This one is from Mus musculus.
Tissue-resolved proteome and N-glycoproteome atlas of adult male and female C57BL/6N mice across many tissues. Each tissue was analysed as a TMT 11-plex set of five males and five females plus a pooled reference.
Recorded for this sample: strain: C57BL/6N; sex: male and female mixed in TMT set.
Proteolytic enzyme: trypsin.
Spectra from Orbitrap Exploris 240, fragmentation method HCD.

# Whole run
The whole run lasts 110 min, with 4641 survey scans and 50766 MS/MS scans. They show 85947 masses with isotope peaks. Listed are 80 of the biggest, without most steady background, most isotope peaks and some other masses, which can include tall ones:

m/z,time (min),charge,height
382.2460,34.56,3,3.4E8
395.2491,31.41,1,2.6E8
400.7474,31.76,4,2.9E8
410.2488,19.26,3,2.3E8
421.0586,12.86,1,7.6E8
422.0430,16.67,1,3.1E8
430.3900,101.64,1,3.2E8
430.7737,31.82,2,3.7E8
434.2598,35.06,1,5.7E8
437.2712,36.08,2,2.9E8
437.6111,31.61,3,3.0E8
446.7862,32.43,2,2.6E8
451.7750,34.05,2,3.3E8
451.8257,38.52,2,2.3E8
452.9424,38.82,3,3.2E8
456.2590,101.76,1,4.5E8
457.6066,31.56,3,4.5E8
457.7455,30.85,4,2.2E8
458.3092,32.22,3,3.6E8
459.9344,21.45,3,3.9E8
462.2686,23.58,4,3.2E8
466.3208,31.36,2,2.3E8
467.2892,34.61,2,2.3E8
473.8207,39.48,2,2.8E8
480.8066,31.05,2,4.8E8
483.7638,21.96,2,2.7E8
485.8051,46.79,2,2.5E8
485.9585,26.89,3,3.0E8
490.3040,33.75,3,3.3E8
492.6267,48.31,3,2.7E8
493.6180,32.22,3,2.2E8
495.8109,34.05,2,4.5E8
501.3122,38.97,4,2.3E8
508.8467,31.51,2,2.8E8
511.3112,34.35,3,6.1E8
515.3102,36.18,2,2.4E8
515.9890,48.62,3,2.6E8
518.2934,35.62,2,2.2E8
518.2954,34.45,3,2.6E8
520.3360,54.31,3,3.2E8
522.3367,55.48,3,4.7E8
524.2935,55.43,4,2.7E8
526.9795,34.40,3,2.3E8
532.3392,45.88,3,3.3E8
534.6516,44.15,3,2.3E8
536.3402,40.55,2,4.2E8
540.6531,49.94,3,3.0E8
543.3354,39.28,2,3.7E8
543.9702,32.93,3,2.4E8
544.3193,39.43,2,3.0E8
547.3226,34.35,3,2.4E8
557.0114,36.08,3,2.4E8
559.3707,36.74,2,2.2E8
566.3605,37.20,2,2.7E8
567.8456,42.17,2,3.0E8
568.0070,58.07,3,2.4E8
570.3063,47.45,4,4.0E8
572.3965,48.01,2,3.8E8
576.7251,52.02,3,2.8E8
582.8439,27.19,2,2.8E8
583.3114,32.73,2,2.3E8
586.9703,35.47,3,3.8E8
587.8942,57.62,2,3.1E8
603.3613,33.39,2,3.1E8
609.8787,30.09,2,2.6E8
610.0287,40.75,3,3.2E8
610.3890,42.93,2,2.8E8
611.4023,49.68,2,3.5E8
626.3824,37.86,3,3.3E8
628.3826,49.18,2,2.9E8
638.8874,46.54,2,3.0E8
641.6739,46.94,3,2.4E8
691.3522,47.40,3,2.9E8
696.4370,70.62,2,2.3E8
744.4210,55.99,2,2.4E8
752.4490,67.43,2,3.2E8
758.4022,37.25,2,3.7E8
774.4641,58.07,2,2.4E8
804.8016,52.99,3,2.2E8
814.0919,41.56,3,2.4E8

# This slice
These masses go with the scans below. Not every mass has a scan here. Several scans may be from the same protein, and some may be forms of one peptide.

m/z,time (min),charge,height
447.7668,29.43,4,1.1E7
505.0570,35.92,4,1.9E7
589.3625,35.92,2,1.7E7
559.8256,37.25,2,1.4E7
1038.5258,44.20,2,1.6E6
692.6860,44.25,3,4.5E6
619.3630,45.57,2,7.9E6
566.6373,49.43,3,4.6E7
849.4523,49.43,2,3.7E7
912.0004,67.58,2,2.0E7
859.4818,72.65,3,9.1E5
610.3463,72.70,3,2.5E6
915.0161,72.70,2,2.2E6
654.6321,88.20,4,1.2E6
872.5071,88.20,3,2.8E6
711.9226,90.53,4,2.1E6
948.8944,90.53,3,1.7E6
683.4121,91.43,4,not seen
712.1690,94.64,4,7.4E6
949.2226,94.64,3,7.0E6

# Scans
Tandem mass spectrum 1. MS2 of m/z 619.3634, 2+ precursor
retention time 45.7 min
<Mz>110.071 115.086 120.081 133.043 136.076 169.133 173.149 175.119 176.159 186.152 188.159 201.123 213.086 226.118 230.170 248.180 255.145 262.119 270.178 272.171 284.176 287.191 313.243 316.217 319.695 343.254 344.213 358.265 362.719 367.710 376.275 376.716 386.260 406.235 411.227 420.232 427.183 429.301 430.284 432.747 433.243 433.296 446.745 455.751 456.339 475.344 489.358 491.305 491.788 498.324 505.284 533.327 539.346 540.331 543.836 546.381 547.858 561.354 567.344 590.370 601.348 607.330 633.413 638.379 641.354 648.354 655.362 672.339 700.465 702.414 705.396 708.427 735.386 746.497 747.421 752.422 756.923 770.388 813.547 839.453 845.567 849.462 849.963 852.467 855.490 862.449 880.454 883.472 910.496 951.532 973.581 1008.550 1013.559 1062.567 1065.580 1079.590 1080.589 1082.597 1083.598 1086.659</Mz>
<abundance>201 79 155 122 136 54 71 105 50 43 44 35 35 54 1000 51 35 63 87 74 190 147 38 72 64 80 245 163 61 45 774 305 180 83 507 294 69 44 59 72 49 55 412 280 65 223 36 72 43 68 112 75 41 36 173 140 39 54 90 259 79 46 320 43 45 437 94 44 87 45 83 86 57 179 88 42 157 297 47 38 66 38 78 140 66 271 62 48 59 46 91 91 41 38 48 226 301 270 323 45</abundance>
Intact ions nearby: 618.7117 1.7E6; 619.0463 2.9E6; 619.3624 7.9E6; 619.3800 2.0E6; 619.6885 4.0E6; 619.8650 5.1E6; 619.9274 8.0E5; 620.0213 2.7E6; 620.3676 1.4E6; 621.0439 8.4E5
Match: [+229.1629]-GVFDVDK[+229.1629]
How sure: very high
Protein: Succinyl-CoA:3-ketoacid coenzyme A transferase 1, mitochondrial (Oxct1, Q9D0K2)
Fragment annotation: 230.170 is tag ion, 376.275 is y1, 648.354 is b4, 862.449 is b6, 590.370 is y3, 386.260 is b2, 358.265 is a2, 120.081 is immonium F, 287.191 is b1, 852.467 is y5, 747.421 is b5, 705.396 is y4, 533.327 is b3, 491.305 is y2, 951.532 is y6

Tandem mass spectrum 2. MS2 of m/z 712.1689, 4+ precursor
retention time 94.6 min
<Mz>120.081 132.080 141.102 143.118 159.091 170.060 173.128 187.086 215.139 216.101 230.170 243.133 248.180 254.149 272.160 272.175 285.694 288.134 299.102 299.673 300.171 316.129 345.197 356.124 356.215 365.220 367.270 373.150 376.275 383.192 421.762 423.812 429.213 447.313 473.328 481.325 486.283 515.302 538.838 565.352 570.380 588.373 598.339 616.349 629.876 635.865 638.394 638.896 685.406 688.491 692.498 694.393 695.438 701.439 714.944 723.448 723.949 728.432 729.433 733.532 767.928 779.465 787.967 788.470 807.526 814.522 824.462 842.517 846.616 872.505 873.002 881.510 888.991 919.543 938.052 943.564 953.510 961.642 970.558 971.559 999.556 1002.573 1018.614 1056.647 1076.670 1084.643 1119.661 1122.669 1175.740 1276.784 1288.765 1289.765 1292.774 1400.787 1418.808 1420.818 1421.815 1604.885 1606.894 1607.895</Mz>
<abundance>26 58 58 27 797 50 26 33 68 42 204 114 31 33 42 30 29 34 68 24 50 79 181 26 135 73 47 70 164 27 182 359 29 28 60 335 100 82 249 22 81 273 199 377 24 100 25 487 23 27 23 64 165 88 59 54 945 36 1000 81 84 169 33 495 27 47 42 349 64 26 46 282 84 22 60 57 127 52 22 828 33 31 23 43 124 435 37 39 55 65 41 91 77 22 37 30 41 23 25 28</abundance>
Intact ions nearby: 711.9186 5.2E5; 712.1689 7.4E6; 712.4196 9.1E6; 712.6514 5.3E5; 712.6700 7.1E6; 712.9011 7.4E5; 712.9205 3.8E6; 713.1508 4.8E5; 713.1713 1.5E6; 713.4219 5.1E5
Match: [+229.1629]-N[+0.9840]GLTLIELWEGLTVDDIK[+229.1629]K[+229.1629]
How sure: very high
Protein: Succinyl-CoA:3-ketoacid coenzyme A transferase 1, mitochondrial (Oxct1, Q9D0K2)
Fragment annotation: 729.433 is b5, 723.949 is y9(2+), 971.559 is b7, 159.091 is immonium W, 788.470 is y10(2+), 638.896 is y7(2+), 1084.643 is b8, 616.349 is b4, 423.812 is y3(2+), 842.517 is b6, 481.325 is y4(2+), 881.510 is y11(2+), 588.373 is y6(2+), 538.838 is y5(2+), 230.170 is tag ion, 598.339 is b4-18, 345.197 is b1, 779.465 is y10-18(2+), 695.438 is y8(2+), 376.275 is y1, 356.215 is internal LIE, 1076.670 is y5, 243.133 is internal IE, 701.439 is a5, 515.302 is b3, 733.532 is y2, 316.129 is internal WE, 373.150 is internal WEG, 215.139 is internal LT, 1276.784 is y7, 846.616 is y3, 938.052 is y12(2+), 714.944 is y9-18(2+), 943.564 is a7, 1175.740 is y6, 961.642 is y4, 300.171 is internal LW, 367.270 is y2(2+), 814.522 is a6, 873.002 is y11-17(2+), 1056.647 is a8, 272.160 is internal GLT, 288.134 is internal WE-28, 254.149 is internal GLT-18, 1002.573 is y13(2+), 272.175 is internal LW-28, 429.213 is internal ELW, 872.505 is y11-18(2+)

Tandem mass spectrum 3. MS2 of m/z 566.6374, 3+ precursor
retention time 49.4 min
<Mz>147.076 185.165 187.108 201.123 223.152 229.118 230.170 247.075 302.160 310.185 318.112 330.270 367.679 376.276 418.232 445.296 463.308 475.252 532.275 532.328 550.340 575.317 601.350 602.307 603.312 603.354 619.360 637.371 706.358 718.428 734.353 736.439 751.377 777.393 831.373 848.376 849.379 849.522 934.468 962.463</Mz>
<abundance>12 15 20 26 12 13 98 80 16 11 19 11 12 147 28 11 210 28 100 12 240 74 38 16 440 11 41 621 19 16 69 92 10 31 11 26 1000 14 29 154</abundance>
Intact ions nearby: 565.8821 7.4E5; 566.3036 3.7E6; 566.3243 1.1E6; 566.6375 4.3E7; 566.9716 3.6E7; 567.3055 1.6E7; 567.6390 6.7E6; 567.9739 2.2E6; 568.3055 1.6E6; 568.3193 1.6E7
Match: [+229.1629]-GMGGAMDLVSSSK[+229.1629]
How sure: very high
Protein: Succinyl-CoA:3-ketoacid coenzyme A transferase 1, mitochondrial (Oxct1, Q9D0K2)
Fragment annotation: 849.379 is b7, 637.371 is y4, 603.312 is b5, 550.340 is y3, 463.308 is y2, 962.463 is b8, 376.276 is y1, 532.275 is b4, 230.170 is tag ion, 736.439 is y5, 247.075 is internal MD, 575.317 is a5, 734.353 is b6, 619.360 is y4-18, 934.468 is a8, 475.252 is b3, 418.232 is b2, 201.123 is internal DL-28, 187.108 is internal VS, 318.112 is internal AMD, 706.358 is y12(2+), 718.428 is y5-18, 849.522 is y6, 229.118 is internal DL, 532.328 is y3-18, 223.152 is y2-18(2+), 445.296 is y2-18, 310.185 is y4-18(2+), 831.373 is b7-18

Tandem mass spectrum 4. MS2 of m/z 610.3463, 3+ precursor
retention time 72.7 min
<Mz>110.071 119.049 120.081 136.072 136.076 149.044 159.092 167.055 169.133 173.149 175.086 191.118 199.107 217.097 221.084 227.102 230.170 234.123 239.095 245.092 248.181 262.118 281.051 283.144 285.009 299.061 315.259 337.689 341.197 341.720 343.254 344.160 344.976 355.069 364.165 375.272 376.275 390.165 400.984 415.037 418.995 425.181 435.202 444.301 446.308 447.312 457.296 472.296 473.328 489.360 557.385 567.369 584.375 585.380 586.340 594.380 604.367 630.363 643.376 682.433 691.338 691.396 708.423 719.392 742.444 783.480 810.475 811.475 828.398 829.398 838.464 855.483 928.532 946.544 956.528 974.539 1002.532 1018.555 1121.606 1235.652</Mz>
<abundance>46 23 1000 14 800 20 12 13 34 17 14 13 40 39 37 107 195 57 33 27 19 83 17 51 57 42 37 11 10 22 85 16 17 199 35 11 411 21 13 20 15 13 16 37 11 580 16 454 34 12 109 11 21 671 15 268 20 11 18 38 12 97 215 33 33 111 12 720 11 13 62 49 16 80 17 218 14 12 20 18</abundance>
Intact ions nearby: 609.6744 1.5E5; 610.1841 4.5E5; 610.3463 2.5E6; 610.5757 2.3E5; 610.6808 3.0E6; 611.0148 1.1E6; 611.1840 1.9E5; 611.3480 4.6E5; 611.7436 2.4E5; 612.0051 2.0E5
Match: [+229.1629]-IEIPEYFNFAK[+229.1629]
How sure: very high
Protein: Acyl-coenzyme A synthetase ACSM3, mitochondrial (Acsm3, Q3UNX5)
Fragment annotation: 120.081 is immonium F, 136.076 is immonium Y, 811.475 is b5, 585.380 is b3, 447.312 is y2, 472.296 is b2, 376.275 is y1, 594.380 is y3, 974.539 is b6, 708.423 is y4, 230.170 is tag ion, 783.480 is a5, 557.385 is a3, 227.102 is internal PE, 691.396 is y4-17, 343.254 is b1, 262.118 is internal FN, 946.544 is a6, 838.464 is y5-17, 234.123 is internal FN-28, 199.107 is internal PE-28, 682.433 is b4, 444.301 is a2, 315.259 is a1, 390.165 is internal PEY, 1121.606 is b7, 1235.652 is b8, 956.528 is b6-18, 425.181 is internal YFN, 1018.555 is y6, 567.369 is b3-18

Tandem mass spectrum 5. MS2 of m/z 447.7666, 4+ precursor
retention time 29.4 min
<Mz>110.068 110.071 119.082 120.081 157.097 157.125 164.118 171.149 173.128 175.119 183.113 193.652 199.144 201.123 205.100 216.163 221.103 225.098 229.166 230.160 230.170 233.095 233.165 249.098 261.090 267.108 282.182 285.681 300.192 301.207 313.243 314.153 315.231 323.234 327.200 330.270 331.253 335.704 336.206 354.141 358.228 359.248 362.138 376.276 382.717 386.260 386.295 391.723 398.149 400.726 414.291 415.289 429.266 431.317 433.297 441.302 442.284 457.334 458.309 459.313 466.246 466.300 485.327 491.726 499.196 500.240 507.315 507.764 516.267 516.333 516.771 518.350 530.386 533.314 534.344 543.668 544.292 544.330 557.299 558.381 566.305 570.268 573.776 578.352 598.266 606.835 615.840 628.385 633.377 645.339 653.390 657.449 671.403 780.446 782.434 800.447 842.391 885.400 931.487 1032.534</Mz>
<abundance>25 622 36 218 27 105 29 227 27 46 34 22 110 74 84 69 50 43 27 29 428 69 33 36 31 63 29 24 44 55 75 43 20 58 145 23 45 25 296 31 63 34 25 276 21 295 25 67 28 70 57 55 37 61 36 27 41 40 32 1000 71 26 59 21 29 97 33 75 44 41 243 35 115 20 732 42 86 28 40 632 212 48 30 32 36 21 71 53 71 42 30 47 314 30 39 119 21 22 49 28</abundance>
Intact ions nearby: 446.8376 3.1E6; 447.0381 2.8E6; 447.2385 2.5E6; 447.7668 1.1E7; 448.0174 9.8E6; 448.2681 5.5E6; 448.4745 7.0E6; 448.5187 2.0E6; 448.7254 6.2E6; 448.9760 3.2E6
Match: TK[+229.1629]VVVTMEHSAK[+229.1629]
How sure: very high
Protein: Succinyl-CoA:3-ketoacid coenzyme A transferase 1, mitochondrial (Oxct1, Q9D0K2)
Fragment annotation: 459.313 is b2, 534.344 is y3, 558.381 is b3, 110.071 is immonium H, 230.170 is tag ion, 671.403 is y4, 336.206 is y4(2+), 376.276 is y1, 516.771 is y7(2+), 171.149 is internal VV-28, 566.305 is y8(2+), 327.200 is y4-18(2+), 800.447 is y5, 530.386 is a3, 199.144 is internal VV, 205.100 is internal TM-28, 507.764 is y7-18(2+), 201.123 is internal VT, 615.840 is y9(2+), 466.246 is y6(2+), 400.726 is y5(2+), 233.095 is internal TM, 391.723 is y5-18(2+), 267.108 is internal EH, 431.317 is a2, 931.487 is y6, 657.449 is b4, 300.192 is internal VVT, 225.098 is internal HS, 516.333 is y3-18, 442.284 is b2-17, 557.299 is y8-18(2+), 457.334 is internal K[+229.1629]V, 782.434 is y5-18, 249.098 is internal EH-18, 359.248 is y1-17, 183.113 is internal VT-18, 261.090 is internal ME, 354.141 is internal EHS, 653.390 is y4-18, 282.182 is internal VVT-18, 499.196 is internal TMEH, 230.160 is b2(2+), 1032.534 is y7, 398.149 is internal MEH, 441.302 is b2-18, 173.128 is internal VT-28, 362.138 is internal TME, 606.835 is y9-18(2+)

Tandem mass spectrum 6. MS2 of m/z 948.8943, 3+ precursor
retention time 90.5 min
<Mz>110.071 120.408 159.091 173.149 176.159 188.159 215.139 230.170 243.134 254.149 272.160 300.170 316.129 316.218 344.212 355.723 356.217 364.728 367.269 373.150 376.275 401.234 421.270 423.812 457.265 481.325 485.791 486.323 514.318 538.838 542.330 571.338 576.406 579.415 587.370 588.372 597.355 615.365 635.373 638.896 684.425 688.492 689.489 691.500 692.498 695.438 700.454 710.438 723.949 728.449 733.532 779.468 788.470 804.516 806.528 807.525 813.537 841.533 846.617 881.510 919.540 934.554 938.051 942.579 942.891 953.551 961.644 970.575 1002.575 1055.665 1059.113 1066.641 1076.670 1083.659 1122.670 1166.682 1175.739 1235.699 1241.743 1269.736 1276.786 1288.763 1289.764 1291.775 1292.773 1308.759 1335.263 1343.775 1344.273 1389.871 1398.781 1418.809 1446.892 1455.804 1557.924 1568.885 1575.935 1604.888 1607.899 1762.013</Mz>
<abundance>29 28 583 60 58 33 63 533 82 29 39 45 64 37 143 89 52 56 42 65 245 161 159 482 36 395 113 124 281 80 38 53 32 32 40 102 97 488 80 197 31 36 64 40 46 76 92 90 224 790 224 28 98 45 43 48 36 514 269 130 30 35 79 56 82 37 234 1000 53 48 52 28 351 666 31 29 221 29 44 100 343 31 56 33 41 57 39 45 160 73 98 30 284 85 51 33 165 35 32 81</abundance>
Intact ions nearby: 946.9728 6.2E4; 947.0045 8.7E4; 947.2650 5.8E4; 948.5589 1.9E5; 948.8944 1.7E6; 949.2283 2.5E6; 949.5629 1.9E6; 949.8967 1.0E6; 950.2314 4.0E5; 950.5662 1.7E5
Relative to scan 2, this peptide measures about 0.99 Da lighter. Shared peaks include scan 2's y7, y7(2+), y8(2+), y9(2+), y10(2+), y11(2+), y12(2+) and y13(2+). Moved by the same mass: scan 2's b1 to 344.212, b3 to 514.318, b4 to 615.365, b5 to 728.449, b6 to 841.533.
Match: [+229.1629]-NGLTLIELWEGLTVDDIK[+229.1629]K[+229.1629]
How sure: very high
Protein: Succinyl-CoA:3-ketoacid coenzyme A transferase 1, mitochondrial (Oxct1, Q9D0K2)
Fragment annotation: 970.575 is b7, 728.449 is b5, 1083.659 is b8, 159.091 is immonium W, 230.170 is tag ion, 841.533 is b6, 615.365 is b4, 423.812 is y3(2+), 481.325 is y4(2+), 1076.670 is y5, 1276.786 is y7, 1446.892 is y9, 514.318 is b3, 846.617 is y3, 376.275 is y1, 961.644 is y4, 733.532 is y2, 723.949 is y9(2+), 1175.739 is y6, 638.896 is y7(2+), 1575.935 is y10, 401.234 is b2, 344.212 is b1, 881.510 is y11(2+), 486.323 is a3, 588.372 is y6(2+), 1269.736 is b9, 1398.781 is b10, 788.470 is y10(2+), 597.355 is b4-18, 700.454 is a5, 710.438 is b5-18, 1455.804 is b11, 942.891 is prec-18(3+), 243.134 is internal IE, 1762.013 is y11, 538.838 is y5(2+), 938.051 is y12(2+), 695.438 is y8(2+), 1389.871 is y8, 373.150 is internal WEG, 316.129 is internal WE, 215.139 is internal LT, 942.579 is a7, 1002.575 is y13(2+), 1059.113 is y14(2+), 356.217 is internal LIE, 1557.924 is y10-18, 1055.665 is a8, 300.170 is internal LW, 1241.743 is a9, 367.269 is y2(2+), 587.370 is a4, 272.160 is internal GLT, 316.218 is a1, 953.551 is b7-17, 457.265 is internal TLIE, 813.537 is a6, 1568.885 is b12, 254.149 is internal GLT-18, 779.468 is y10-18(2+), 1066.641 is b8-17

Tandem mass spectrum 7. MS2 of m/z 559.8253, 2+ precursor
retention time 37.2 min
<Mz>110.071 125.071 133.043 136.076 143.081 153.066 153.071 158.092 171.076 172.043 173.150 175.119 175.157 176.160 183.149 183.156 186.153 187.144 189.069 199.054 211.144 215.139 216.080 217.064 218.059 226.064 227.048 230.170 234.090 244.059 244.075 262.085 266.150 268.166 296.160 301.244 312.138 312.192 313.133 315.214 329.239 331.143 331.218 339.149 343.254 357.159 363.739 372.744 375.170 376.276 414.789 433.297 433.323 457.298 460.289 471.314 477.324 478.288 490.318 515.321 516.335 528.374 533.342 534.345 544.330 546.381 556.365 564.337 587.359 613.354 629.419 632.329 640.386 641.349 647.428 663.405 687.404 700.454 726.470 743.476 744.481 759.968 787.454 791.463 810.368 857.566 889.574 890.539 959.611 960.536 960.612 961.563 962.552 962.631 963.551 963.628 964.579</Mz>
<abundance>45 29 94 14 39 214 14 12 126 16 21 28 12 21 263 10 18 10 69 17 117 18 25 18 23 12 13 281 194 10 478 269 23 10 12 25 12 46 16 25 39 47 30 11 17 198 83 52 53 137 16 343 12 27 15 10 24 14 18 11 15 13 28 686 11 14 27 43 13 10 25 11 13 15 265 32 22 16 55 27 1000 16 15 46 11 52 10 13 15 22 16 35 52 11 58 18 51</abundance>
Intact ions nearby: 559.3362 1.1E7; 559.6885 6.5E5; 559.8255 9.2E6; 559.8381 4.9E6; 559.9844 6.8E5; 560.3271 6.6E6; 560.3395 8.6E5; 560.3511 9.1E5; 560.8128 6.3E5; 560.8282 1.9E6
Match: C[+57.0215]TLPLTGK[+229.1629]
How sure: very high
Protein: Succinyl-CoA:3-ketoacid coenzyme A transferase 1, mitochondrial (Oxct1, Q9D0K2)
Fragment annotation: 744.481 is y5, 534.345 is y3, 244.075 is b2-18, 433.297 is y2, 230.170 is tag ion, 262.085 is b2, 647.428 is y4, 183.149 is internal LP-28, 357.159 is b3-18, 234.090 is a2, 376.276 is y1, 211.144 is internal LP, 133.043 is a1, 363.739 is y5-18(2+), 726.470 is y5-18, 375.170 is b3, 857.566 is y6, 372.744 is y5(2+), 312.192 is internal TLP, 315.214 is y4-18(2+), 629.419 is y4-18, 215.139 is internal TL, 516.335 is y3-18, 187.144 is internal TL-28

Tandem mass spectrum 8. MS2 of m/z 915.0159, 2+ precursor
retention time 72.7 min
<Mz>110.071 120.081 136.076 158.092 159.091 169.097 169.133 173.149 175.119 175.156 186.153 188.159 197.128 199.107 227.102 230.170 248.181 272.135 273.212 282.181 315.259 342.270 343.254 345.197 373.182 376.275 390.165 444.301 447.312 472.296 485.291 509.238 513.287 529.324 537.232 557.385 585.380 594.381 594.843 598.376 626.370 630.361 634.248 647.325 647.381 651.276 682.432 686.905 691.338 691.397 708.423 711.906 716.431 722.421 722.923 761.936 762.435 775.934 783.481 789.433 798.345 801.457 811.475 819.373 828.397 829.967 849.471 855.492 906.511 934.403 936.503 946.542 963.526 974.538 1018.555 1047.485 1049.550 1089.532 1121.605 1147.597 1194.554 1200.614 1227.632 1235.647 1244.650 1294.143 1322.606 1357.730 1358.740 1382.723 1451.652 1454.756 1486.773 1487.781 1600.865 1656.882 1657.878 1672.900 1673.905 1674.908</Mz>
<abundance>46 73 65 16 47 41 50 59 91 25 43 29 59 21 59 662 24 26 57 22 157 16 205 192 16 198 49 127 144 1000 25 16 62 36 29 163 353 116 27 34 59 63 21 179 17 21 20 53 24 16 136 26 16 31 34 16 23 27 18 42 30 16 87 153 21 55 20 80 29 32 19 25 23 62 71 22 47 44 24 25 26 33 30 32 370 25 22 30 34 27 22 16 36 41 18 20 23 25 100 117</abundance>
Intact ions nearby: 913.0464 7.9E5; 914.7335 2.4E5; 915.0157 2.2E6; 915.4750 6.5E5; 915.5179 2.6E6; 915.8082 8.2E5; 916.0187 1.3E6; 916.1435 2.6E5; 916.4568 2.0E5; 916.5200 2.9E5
The same neutral mass as scan 4, at another charge and at about the same time. Shared peaks include that scan's b6, b7, b8, y1, y2, y3, y4 and y6.
Match: [+229.1629]-IEIPEYFNFAK[+229.1629]
How sure: very high
Protein: Acyl-coenzyme A synthetase ACSM3, mitochondrial (Acsm3, Q3UNX5)
Fragment annotation: 472.296 is b2, 230.170 is tag ion, 1244.650 is y8, 585.380 is b3, 343.254 is b1, 376.275 is y1, 557.385 is a3, 315.259 is a1, 447.312 is y2, 708.423 is y4, 444.301 is a2, 594.381 is y3, 811.475 is b5, 855.492 is y5, 120.081 is immonium F, 1018.555 is y6, 136.076 is immonium Y, 974.538 is b6, 227.102 is internal PE, 390.165 is internal PEY, 1487.781 is y10 M+1, 1486.773 is y10, 1358.740 is y9 M+1, 1235.647 is b8, 1357.730 is y9, 1227.632 is y8-17, 798.345 is internal PEYFNF, 537.232 is internal PEYF, 1382.723 is b9, 946.542 is a6, 1147.597 is y7, 1121.605 is b7, 651.276 is internal PEYFN, 199.107 is internal PE-28, 682.432 is b4, 783.481 is a5, 691.397 is y4-17

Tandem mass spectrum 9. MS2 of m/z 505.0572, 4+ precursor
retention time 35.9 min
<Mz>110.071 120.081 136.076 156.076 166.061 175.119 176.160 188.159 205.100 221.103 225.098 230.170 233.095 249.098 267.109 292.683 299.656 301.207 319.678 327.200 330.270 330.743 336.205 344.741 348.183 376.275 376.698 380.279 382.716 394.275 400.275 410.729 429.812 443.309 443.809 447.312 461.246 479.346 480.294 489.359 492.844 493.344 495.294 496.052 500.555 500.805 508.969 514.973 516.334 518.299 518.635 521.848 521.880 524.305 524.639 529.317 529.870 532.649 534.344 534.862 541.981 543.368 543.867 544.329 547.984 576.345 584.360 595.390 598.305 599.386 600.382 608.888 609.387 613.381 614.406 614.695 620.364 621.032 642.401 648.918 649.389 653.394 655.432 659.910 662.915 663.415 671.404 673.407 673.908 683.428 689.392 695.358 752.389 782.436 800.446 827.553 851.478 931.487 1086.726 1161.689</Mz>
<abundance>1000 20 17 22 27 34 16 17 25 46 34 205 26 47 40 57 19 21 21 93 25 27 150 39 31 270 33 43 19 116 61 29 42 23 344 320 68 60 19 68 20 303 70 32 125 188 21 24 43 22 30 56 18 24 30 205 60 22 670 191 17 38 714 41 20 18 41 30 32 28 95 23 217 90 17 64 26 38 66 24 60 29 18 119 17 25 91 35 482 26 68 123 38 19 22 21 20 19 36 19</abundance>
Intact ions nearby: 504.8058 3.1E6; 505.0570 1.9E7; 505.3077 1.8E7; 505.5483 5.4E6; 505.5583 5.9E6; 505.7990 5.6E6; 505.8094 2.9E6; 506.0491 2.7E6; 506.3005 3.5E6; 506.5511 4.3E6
Compared with scan 5, the neutral mass is about 229.16 Da heavier. Recurring here: that scan's y1, y3, y4, y4(2+), y5 and y6. Moved by the same mass, divided by the ion's charge: scan 5's b2(2+) to 344.741.
Match: [+229.1629]-TK[+229.1629]VVVTMEHSAK[+229.1629]
How sure: very high
Protein: Succinyl-CoA:3-ketoacid coenzyme A transferase 1, mitochondrial (Oxct1, Q9D0K2)
Fragment annotation: 110.071 is immonium H, 543.867 is b6(2+), 534.344 is y3, 673.908 is b8(2+), 443.809 is b4(2+), 447.312 is y2, 493.344 is b5(2+), 376.275 is y1, 609.387 is b7(2+), 230.170 is tag ion, 534.862 is b6-18(2+), 500.805 is prec-17(4+), 336.205 is y4(2+), 500.555 is prec-18(4+), 394.275 is b3(2+), 600.382 is b7-18(2+), 327.200 is y4-18(2+), 671.404 is y4, 495.294 is b9(3+), 249.098 is internal EH-18, 516.334 is y3-18, 267.109 is internal EH, 344.741 is b2(2+), 1086.726 is b6, 225.098 is internal HS, 524.639 is b10(3+) M+1, 653.394 is y4-18, 233.095 is internal TM, 205.100 is internal TM-28, 524.305 is b10(3+), 800.446 is y5, 547.984 is b11(3+), 782.436 is y5-18, 931.487 is y6
Probable co-eluting peptide: [+229.1629]-AVEIPEK[+229.1629]VPHSQAR/4 at m/z 505.55, with 175.119 is y1, 400.275 is b2, 461.246 is y4, 529.317 is b3, 598.305 is y5, 642.401 is b4, 695.358 is y6

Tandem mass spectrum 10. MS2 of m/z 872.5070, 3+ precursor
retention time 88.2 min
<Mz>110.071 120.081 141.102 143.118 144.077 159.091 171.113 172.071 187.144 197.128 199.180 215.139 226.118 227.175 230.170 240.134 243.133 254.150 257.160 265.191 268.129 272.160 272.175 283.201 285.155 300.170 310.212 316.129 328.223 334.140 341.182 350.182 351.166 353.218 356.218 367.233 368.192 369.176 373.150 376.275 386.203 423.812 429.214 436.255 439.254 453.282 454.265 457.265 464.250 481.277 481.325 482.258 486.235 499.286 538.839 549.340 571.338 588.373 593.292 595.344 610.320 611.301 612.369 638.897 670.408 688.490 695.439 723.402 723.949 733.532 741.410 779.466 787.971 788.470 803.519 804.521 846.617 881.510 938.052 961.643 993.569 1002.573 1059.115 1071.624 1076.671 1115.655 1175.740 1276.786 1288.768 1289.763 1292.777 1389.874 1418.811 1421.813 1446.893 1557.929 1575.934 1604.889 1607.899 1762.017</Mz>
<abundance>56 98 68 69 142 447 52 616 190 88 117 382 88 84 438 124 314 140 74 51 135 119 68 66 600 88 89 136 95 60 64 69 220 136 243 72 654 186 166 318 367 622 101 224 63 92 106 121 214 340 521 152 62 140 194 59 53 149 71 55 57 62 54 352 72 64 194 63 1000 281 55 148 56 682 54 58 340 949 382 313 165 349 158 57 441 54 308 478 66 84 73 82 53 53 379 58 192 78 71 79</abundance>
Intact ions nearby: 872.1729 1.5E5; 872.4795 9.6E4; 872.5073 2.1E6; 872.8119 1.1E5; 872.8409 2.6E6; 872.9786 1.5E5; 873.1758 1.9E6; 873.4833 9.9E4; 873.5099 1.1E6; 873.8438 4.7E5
Relative to scan 6, this peptide measures about 229.16 Da lighter. The peaks in common include that scan's y9(2+), y10, y10(2+), y11, y11(2+), y12(2+), y13(2+) and y14(2+). Shifted by that mass: that scan's b2 to 172.071, b3 to 285.155, b4 to 386.203, b5 to 499.286, b6 to 612.369.
Match: NGLTLIELWEGLTVDDIK[+229.1629]K[+229.1629]
How sure: very high
Protein: Succinyl-CoA:3-ketoacid coenzyme A transferase 1, mitochondrial (Oxct1, Q9D0K2)
Fragment annotation: 723.949 is y9(2+), 881.510 is y11(2+), 788.470 is y10(2+), 368.192 is b4-18, 423.812 is y3(2+), 172.071 is b2, 285.155 is b3, 481.325 is y4(2+), 1276.786 is y7, 159.091 is immonium W, 1076.671 is y5, 230.170 is tag ion, 938.052 is y12(2+), 215.139 is internal LT, 1446.893 is y9, 386.203 is b4, 638.897 is y7(2+), 1002.573 is y13(2+), 846.617 is y3, 481.277 is b5-18, 376.275 is y1, 243.133 is internal IE, 961.643 is y4, 1175.740 is y6, 733.532 is y2, 356.218 is internal LIE, 695.439 is y8(2+), 538.839 is y5(2+), 1575.934 is y10, 187.144 is internal LT-28, 369.176 is b4-17, 373.150 is internal WEG, 993.569 is y13-18(2+), 1059.115 is y14(2+), 482.258 is b5-17, 588.373 is y6(2+), 779.466 is y10-18(2+), 144.077 is a2, 254.150 is internal GLT-18, 499.286 is b5, 316.129 is internal WE, 268.129 is b3-17, 457.265 is internal TLIE, 272.160 is internal GLT, 199.180 is internal LI-28, 429.214 is internal ELW, 328.223 is internal LTL, 310.212 is internal LTL-18, 197.128 is internal LT-18, 300.170 is internal LW, 227.175 is internal LI, 1389.874 is y8, 1762.017 is y11, 257.160 is a3, 143.118 is internal GL-28, 272.175 is internal LW-28, 723.402 is b7-18, 486.235 is internal LWEG, 1557.929 is y10-18, 595.344 is b6-17, 741.410 is b7, 612.369 is b6, 1115.655 is y15(2+), 171.113 is internal GL

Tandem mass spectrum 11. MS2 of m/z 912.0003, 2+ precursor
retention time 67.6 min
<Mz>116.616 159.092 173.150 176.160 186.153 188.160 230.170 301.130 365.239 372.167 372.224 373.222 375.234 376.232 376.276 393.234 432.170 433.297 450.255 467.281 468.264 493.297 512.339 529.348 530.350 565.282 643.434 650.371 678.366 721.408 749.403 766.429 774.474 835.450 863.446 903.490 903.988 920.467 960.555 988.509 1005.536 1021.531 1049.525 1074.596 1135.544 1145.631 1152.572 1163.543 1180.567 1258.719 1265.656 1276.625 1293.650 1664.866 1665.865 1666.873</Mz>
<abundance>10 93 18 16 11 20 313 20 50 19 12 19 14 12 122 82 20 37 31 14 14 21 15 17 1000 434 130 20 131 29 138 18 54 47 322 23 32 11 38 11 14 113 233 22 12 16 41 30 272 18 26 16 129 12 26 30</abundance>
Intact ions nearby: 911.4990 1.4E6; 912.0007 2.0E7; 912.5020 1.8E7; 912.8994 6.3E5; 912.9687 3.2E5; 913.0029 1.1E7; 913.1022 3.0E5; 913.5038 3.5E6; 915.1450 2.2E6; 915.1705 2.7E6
Match: [+229.1629]-YGDLANWMIPGK[+229.1629]
How sure: very high
Protein: Succinyl-CoA:3-ketoacid coenzyme A transferase 1, mitochondrial (Oxct1, Q9D0K2)
Fragment annotation: 530.350 is y3, 565.282 is b3, 863.446 is b6, 230.170 is tag ion, 1180.567 is b8, 1049.525 is b7, 749.403 is b5, 678.366 is b4, 643.434 is y4, 1293.650 is b9, 376.276 is y1, 1021.531 is a7, 159.092 is immonium W, 393.234 is b1, 774.474 is y5, 365.239 is a1, 835.450 is a6, 1152.572 is a8, 960.555 is y6, 433.297 is y2, 903.988 is prec-17(2+) M+1, 450.255 is b2, 1163.543 is b8-17, 721.408 is a5, 1265.656 is a9, 903.490 is prec-17(2+), 1074.596 is y7, 650.371 is a4, 301.130 is internal NW, 432.170 is internal NWM, 372.167 is internal ANW, 1258.719 is y9, 1145.631 is y8, 1276.625 is b9-17, 512.339 is y3-18

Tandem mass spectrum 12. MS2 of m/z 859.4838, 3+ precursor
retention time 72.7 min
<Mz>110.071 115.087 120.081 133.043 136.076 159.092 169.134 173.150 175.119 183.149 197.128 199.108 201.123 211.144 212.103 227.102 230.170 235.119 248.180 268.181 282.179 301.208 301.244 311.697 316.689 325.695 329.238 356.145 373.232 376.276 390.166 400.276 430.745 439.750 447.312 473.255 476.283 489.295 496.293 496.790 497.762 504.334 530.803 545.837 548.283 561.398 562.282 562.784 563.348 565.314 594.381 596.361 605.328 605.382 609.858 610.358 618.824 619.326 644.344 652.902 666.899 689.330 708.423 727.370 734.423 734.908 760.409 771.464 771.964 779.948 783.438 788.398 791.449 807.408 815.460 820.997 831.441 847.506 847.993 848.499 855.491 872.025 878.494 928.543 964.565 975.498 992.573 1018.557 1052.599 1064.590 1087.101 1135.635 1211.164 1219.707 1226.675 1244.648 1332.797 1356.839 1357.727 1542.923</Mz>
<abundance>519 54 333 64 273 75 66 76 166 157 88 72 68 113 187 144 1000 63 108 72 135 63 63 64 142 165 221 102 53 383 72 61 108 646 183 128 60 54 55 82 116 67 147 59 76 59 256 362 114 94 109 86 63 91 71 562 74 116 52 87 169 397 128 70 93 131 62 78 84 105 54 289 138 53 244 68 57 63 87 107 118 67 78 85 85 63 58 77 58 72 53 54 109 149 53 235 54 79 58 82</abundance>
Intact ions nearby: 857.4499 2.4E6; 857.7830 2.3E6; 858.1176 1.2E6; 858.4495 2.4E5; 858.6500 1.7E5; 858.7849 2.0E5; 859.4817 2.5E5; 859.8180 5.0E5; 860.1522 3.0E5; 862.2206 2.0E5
Against scan 8, the neutral mass is about 747.41 Da heavier. The peaks in common include scan 8's y1, y2, y3, y4, y5, y6, y8 and y9. Moved by the same mass: that scan's b2 to 1219.707 (b6 here), b3 to 1332.797 (b7 here).
Match: [+229.1629]-QDFK[+229.1629]IEIPEYFNFAK[+229.1629]
How sure: very high
Protein: Acyl-coenzyme A synthetase ACSM3, mitochondrial (Acsm3, Q3UNX5)
Fragment annotation: 230.170 is tag ion, 610.358 is b6(2+), 376.276 is y1, 120.081 is immonium F, 136.076 is immonium Y, 1244.648 is y8, 447.312 is y2, 666.899 is b7(2+), 1219.707 is b6, 473.255 is b2, 708.423 is y4, 855.491 is y5, 594.381 is y3, 779.948 is b9(2+), 1018.557 is y6, 390.166 is internal PEY, 545.837 is b5(2+), 1052.599 is y13(2+), 1357.727 is y9, 1332.797 is b7, 489.295 is b4(2+)

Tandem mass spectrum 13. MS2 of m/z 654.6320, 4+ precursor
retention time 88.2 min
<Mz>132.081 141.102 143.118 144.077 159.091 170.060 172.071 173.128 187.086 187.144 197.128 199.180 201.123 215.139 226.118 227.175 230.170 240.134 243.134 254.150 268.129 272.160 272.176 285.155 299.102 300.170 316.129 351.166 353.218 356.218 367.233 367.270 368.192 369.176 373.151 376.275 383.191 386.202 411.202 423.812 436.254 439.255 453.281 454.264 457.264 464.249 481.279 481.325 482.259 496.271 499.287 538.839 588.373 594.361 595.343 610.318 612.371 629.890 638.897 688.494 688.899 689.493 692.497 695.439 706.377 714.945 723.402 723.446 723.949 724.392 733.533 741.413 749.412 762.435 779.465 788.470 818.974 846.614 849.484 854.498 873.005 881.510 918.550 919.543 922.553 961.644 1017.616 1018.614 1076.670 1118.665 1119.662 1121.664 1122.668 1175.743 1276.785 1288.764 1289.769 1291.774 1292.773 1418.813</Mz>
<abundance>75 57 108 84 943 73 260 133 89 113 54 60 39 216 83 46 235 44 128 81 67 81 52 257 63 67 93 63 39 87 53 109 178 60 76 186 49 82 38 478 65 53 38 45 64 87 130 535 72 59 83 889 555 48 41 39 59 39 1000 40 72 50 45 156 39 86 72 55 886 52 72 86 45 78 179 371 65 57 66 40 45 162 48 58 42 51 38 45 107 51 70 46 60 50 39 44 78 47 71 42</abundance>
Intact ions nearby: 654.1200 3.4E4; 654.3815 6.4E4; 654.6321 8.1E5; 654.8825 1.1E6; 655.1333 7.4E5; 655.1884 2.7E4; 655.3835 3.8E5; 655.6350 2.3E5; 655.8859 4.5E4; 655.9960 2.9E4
Same neutral mass as scan 10, in a different charge state and at about the same time. Shared peaks include that scan's y6, y6(2+), y7, y7(2+), y8(2+), y9(2+), y10(2+) and y11(2+).
Match: NGLTLIELWEGLTVDDIK[+229.1629]K[+229.1629]
How sure: very high
Protein: Succinyl-CoA:3-ketoacid coenzyme A transferase 1, mitochondrial (Oxct1, Q9D0K2)
Fragment annotation: 638.897 is y7(2+), 159.091 is immonium W, 538.839 is y5(2+), 723.949 is y9(2+), 588.373 is y6(2+), 481.325 is y4(2+), 423.812 is y3(2+), 788.470 is y10(2+), 172.071 is b2, 285.155 is b3, 230.170 is tag ion, 215.139 is internal LT, 376.275 is y1, 779.465 is y10-18(2+), 368.192 is b4-18, 881.510 is y11(2+), 695.439 is y8(2+), 173.128 is internal TV-28, 481.279 is b5-18, 243.134 is internal IE, 187.144 is internal LT-28, 367.270 is y2(2+), 1076.670 is y5, 316.129 is internal WE, 356.218 is internal LIE, 741.413 is b7, 714.945 is y9-18(2+), 144.077 is a2, 499.287 is b5, 386.202 is b4, 254.150 is internal GLT-18, 272.160 is internal GLT, 373.151 is internal WEG, 733.533 is y2, 482.259 is b5-17, 723.402 is b7-18, 300.170 is internal LW, 268.129 is b3-17, 457.264 is internal TLIE, 369.176 is b4-17, 199.180 is internal LI-28, 612.371 is b6, 846.614 is y3, 197.128 is internal LT-18, 724.392 is b7-17, 272.176 is internal LW-28, 961.644 is y4, 1175.743 is y6, 594.361 is b6-18, 227.175 is internal LI, 873.005 is y11-17(2+), 595.343 is b6-17, 854.498 is b8, 629.890 is y7-18(2+), 1276.785 is y7, 201.123 is internal TV

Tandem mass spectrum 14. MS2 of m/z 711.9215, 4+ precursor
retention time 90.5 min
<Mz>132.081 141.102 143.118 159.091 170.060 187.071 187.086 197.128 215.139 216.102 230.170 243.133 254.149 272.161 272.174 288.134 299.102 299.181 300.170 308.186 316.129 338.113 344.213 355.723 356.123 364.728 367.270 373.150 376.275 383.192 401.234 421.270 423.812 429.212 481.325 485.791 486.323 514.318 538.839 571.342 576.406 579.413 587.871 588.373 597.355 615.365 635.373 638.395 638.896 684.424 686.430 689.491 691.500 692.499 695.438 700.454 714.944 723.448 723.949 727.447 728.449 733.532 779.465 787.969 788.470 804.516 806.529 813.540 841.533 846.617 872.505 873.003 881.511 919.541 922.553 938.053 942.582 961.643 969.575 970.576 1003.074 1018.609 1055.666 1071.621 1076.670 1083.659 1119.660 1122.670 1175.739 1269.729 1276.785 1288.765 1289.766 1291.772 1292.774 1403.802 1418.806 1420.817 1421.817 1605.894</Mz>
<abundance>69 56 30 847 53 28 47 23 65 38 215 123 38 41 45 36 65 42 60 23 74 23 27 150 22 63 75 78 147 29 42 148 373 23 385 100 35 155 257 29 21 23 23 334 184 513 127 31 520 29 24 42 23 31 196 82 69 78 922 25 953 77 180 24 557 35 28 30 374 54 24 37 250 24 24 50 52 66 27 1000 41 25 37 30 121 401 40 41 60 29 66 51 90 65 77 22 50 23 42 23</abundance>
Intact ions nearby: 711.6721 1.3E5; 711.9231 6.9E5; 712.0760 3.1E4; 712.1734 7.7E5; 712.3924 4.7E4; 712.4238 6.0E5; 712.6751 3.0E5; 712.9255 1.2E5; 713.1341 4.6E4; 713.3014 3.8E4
The same neutral mass as scan 6, at another charge and at about the same time. The peaks in common include that scan's y6(2+), y7, y7(2+), y8(2+), y9(2+), y10(2+), y11(2+) and y12(2+).
Match: [+229.1629]-NGLTLIELWEGLTVDDIK[+229.1629]K[+229.1629]
How sure: very high
Protein: Succinyl-CoA:3-ketoacid coenzyme A transferase 1, mitochondrial (Oxct1, Q9D0K2)
Fragment annotation: 970.576 is b7, 728.449 is b5, 723.949 is y9(2+), 159.091 is immonium W, 788.470 is y10(2+), 638.896 is y7(2+), 615.365 is b4, 1083.659 is b8, 481.325 is y4(2+), 841.533 is b6, 423.812 is y3(2+), 588.373 is y6(2+), 538.839 is y5(2+), 881.511 is y11(2+), 230.170 is tag ion, 695.438 is y8(2+), 597.355 is b4-18, 779.465 is y10-18(2+), 514.318 is b3, 376.275 is y1, 243.133 is internal IE, 1076.670 is y5, 700.454 is a5, 373.150 is internal WEG, 733.532 is y2, 367.270 is y2(2+), 316.129 is internal WE, 714.944 is y9-18(2+), 1276.785 is y7, 961.643 is y4, 215.139 is internal LT, 1175.739 is y6, 300.170 is internal LW, 846.617 is y3, 942.582 is a7, 938.053 is y12(2+), 272.174 is internal LW-28, 401.234 is b2, 272.161 is internal GLT, 254.149 is internal GLT-18, 1055.666 is a8, 873.003 is y11-17(2+), 288.134 is internal WE-28, 486.323 is a3, 813.540 is a6, 1269.729 is b9, 187.071 is internal EG, 344.213 is b1, 872.505 is y11-18(2+), 686.430 is y8-18(2+), 197.128 is internal LT-18, 429.212 is internal ELW

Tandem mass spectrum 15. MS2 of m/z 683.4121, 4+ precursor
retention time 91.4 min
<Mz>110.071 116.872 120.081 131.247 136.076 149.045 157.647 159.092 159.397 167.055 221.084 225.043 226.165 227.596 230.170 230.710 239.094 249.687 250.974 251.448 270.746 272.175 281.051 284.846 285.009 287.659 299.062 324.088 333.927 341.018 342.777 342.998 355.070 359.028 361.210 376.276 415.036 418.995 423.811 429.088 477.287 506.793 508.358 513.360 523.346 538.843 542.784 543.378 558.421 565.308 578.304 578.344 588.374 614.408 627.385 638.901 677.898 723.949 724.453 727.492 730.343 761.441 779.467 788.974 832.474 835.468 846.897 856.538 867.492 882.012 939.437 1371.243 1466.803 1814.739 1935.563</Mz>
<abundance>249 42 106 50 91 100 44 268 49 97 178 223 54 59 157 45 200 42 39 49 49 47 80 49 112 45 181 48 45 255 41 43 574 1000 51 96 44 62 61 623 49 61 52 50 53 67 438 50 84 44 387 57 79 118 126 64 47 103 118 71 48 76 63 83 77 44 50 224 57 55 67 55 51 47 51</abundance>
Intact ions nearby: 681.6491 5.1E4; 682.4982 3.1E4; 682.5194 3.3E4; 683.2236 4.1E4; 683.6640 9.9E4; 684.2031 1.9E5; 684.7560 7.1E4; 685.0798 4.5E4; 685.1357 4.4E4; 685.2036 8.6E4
Relative to scan 14, the neutral mass is about 114.04 Da lighter. Shared peaks include scan 14's y1, y3(2+), y5(2+), y6(2+), y7(2+) and y9(2+). Moved by the same mass: scan 14's b5 to 614.408 (b4 here), b6 to 727.492 (b5 here), b7 to 856.538 (b6 here).
Match: [+229.1629]-GLTLIELWEGLTVDDIK[+229.1629]K[+229.1629]
How sure: high
Protein: Succinyl-CoA:3-ketoacid coenzyme A transferase 1, mitochondrial (Oxct1, Q9D0K2)
Fragment annotation: 159.092 is immonium W, 856.538 is b6, 230.170 is tag ion, 724.453 is y9(2+) M+1, 614.408 is b4, 723.949 is y9(2+), 376.276 is y1, 588.374 is y6(2+), 727.492 is b5, 538.843 is y5(2+), 638.901 is y7(2+), 779.467 is y10-18(2+), 423.811 is y3(2+)

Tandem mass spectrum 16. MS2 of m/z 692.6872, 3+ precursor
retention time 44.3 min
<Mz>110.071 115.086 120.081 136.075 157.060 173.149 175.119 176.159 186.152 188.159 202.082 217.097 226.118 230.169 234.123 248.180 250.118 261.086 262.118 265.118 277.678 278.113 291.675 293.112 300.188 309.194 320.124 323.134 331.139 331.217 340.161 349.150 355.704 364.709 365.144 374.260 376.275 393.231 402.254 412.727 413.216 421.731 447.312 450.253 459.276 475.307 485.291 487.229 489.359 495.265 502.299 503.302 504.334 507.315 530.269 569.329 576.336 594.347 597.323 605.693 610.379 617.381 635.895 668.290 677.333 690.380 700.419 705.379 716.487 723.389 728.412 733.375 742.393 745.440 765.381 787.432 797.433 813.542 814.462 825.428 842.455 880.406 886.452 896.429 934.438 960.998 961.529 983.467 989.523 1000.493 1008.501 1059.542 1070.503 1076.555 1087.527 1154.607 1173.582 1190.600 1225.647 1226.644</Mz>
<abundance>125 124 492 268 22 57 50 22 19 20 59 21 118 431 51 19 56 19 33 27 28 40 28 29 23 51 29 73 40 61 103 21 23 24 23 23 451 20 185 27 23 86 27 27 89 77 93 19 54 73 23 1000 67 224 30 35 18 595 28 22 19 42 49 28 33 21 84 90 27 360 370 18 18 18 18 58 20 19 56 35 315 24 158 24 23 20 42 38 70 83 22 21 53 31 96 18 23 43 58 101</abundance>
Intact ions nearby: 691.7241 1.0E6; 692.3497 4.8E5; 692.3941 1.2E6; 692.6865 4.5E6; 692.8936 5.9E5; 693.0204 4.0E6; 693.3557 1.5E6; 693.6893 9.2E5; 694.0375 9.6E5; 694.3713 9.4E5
Match: [+229.1629]-TATPQNFSNYESMK[+229.1629]
How sure: very high
Protein: Acyl-coenzyme A synthetase ACSM3, mitochondrial (Acsm3, Q3UNX5)
Fragment annotation: 503.302 is b3, 594.347 is y3, 120.081 is immonium F, 376.275 is y1, 230.169 is tag ion, 728.412 is b5, 723.389 is y4, 842.455 is b6, 136.075 is immonium Y, 507.315 is y2, 402.254 is b2, 886.452 is y5, 226.118 is internal PQ, 340.161 is internal PQN, 1087.527 is y7, 485.291 is b3-18, 705.379 is y4-18, 700.419 is a5, 1000.493 is y6, 475.307 is a3, 989.523 is b7, 331.217 is b1, 202.082 is internal SN, 814.462 is a6, 250.118 is internal NY-28, 1070.503 is y7-17, 234.123 is internal NF-28, 1190.600 is b9, 961.529 is a7, 278.113 is internal NY, 331.139 is internal NFS-18, 983.467 is y6-17, 825.428 is b6-17, 262.118 is internal NF, 1076.555 is b8, 293.112 is internal YE, 265.118 is internal YE-28, 365.144 is internal SNY, 374.260 is a2, 1173.582 is b9-17, 349.150 is internal NFS, 487.229 is internal PQNF, 576.336 is y3-18

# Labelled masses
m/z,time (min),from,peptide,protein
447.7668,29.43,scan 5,TK[+229.1629]VVVTMEHSAK[+229.1629],Oxct1
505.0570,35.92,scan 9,[+229.1629]-TK[+229.1629]VVVTMEHSAK[+229.1629],Oxct1
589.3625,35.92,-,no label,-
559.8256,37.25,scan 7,C[+57.0215]TLPLTGK[+229.1629],Oxct1
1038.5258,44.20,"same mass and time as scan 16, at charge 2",[+229.1629]-TATPQNFSNYESMK[+229.1629],Acsm3
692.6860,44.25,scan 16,[+229.1629]-TATPQNFSNYESMK[+229.1629],Acsm3
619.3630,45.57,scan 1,[+229.1629]-GVFDVDK[+229.1629],Oxct1
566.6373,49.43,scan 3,[+229.1629]-GMGGAMDLVSSSK[+229.1629],Oxct1
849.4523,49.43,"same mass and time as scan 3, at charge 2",[+229.1629]-GMGGAMDLVSSSK[+229.1629],Oxct1
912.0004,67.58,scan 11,[+229.1629]-YGDLANWMIPGK[+229.1629],Oxct1
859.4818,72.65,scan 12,[+229.1629]-QDFK[+229.1629]IEIPEYFNFAK[+229.1629],Acsm3
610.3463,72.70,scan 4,[+229.1629]-IEIPEYFNFAK[+229.1629],Acsm3
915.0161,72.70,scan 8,[+229.1629]-IEIPEYFNFAK[+229.1629],Acsm3
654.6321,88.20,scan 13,NGLTLIELWEGLTVDDIK[+229.1629]K[+229.1629],Oxct1
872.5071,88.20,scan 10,NGLTLIELWEGLTVDDIK[+229.1629]K[+229.1629],Oxct1
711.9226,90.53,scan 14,[+229.1629]-NGLTLIELWEGLTVDDIK[+229.1629]K[+229.1629],Oxct1
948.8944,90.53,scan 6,[+229.1629]-NGLTLIELWEGLTVDDIK[+229.1629]K[+229.1629],Oxct1
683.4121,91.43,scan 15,[+229.1629]-GLTLIELWEGLTVDDIK[+229.1629]K[+229.1629],Oxct1
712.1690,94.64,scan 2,[+229.1629]-N[+0.9840]GLTLIELWEGLTVDDIK[+229.1629]K[+229.1629],Oxct1
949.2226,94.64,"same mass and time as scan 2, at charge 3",[+229.1629]-N[+0.9840]GLTLIELWEGLTVDDIK[+229.1629]K[+229.1629],Oxct1

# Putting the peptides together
- Scans 1, 2, 3, 5, 6, 7, 9, 10, 11, 13, 14 and 15: 7 peptides of Succinyl-CoA:3-ketoacid coenzyme A transferase 1, mitochondrial (Oxct1, Q9D0K2). These scans cover residues 407-418, 422-446, 456-463, 474-480 and 482-500 of its 520 residues.
- Scans 4, 8, 12 and 16: 3 peptides of Acyl-coenzyme A synthetase ACSM3, mitochondrial (Acsm3, Q3UNX5). These scans cover residues 28-56 of its 580 residues.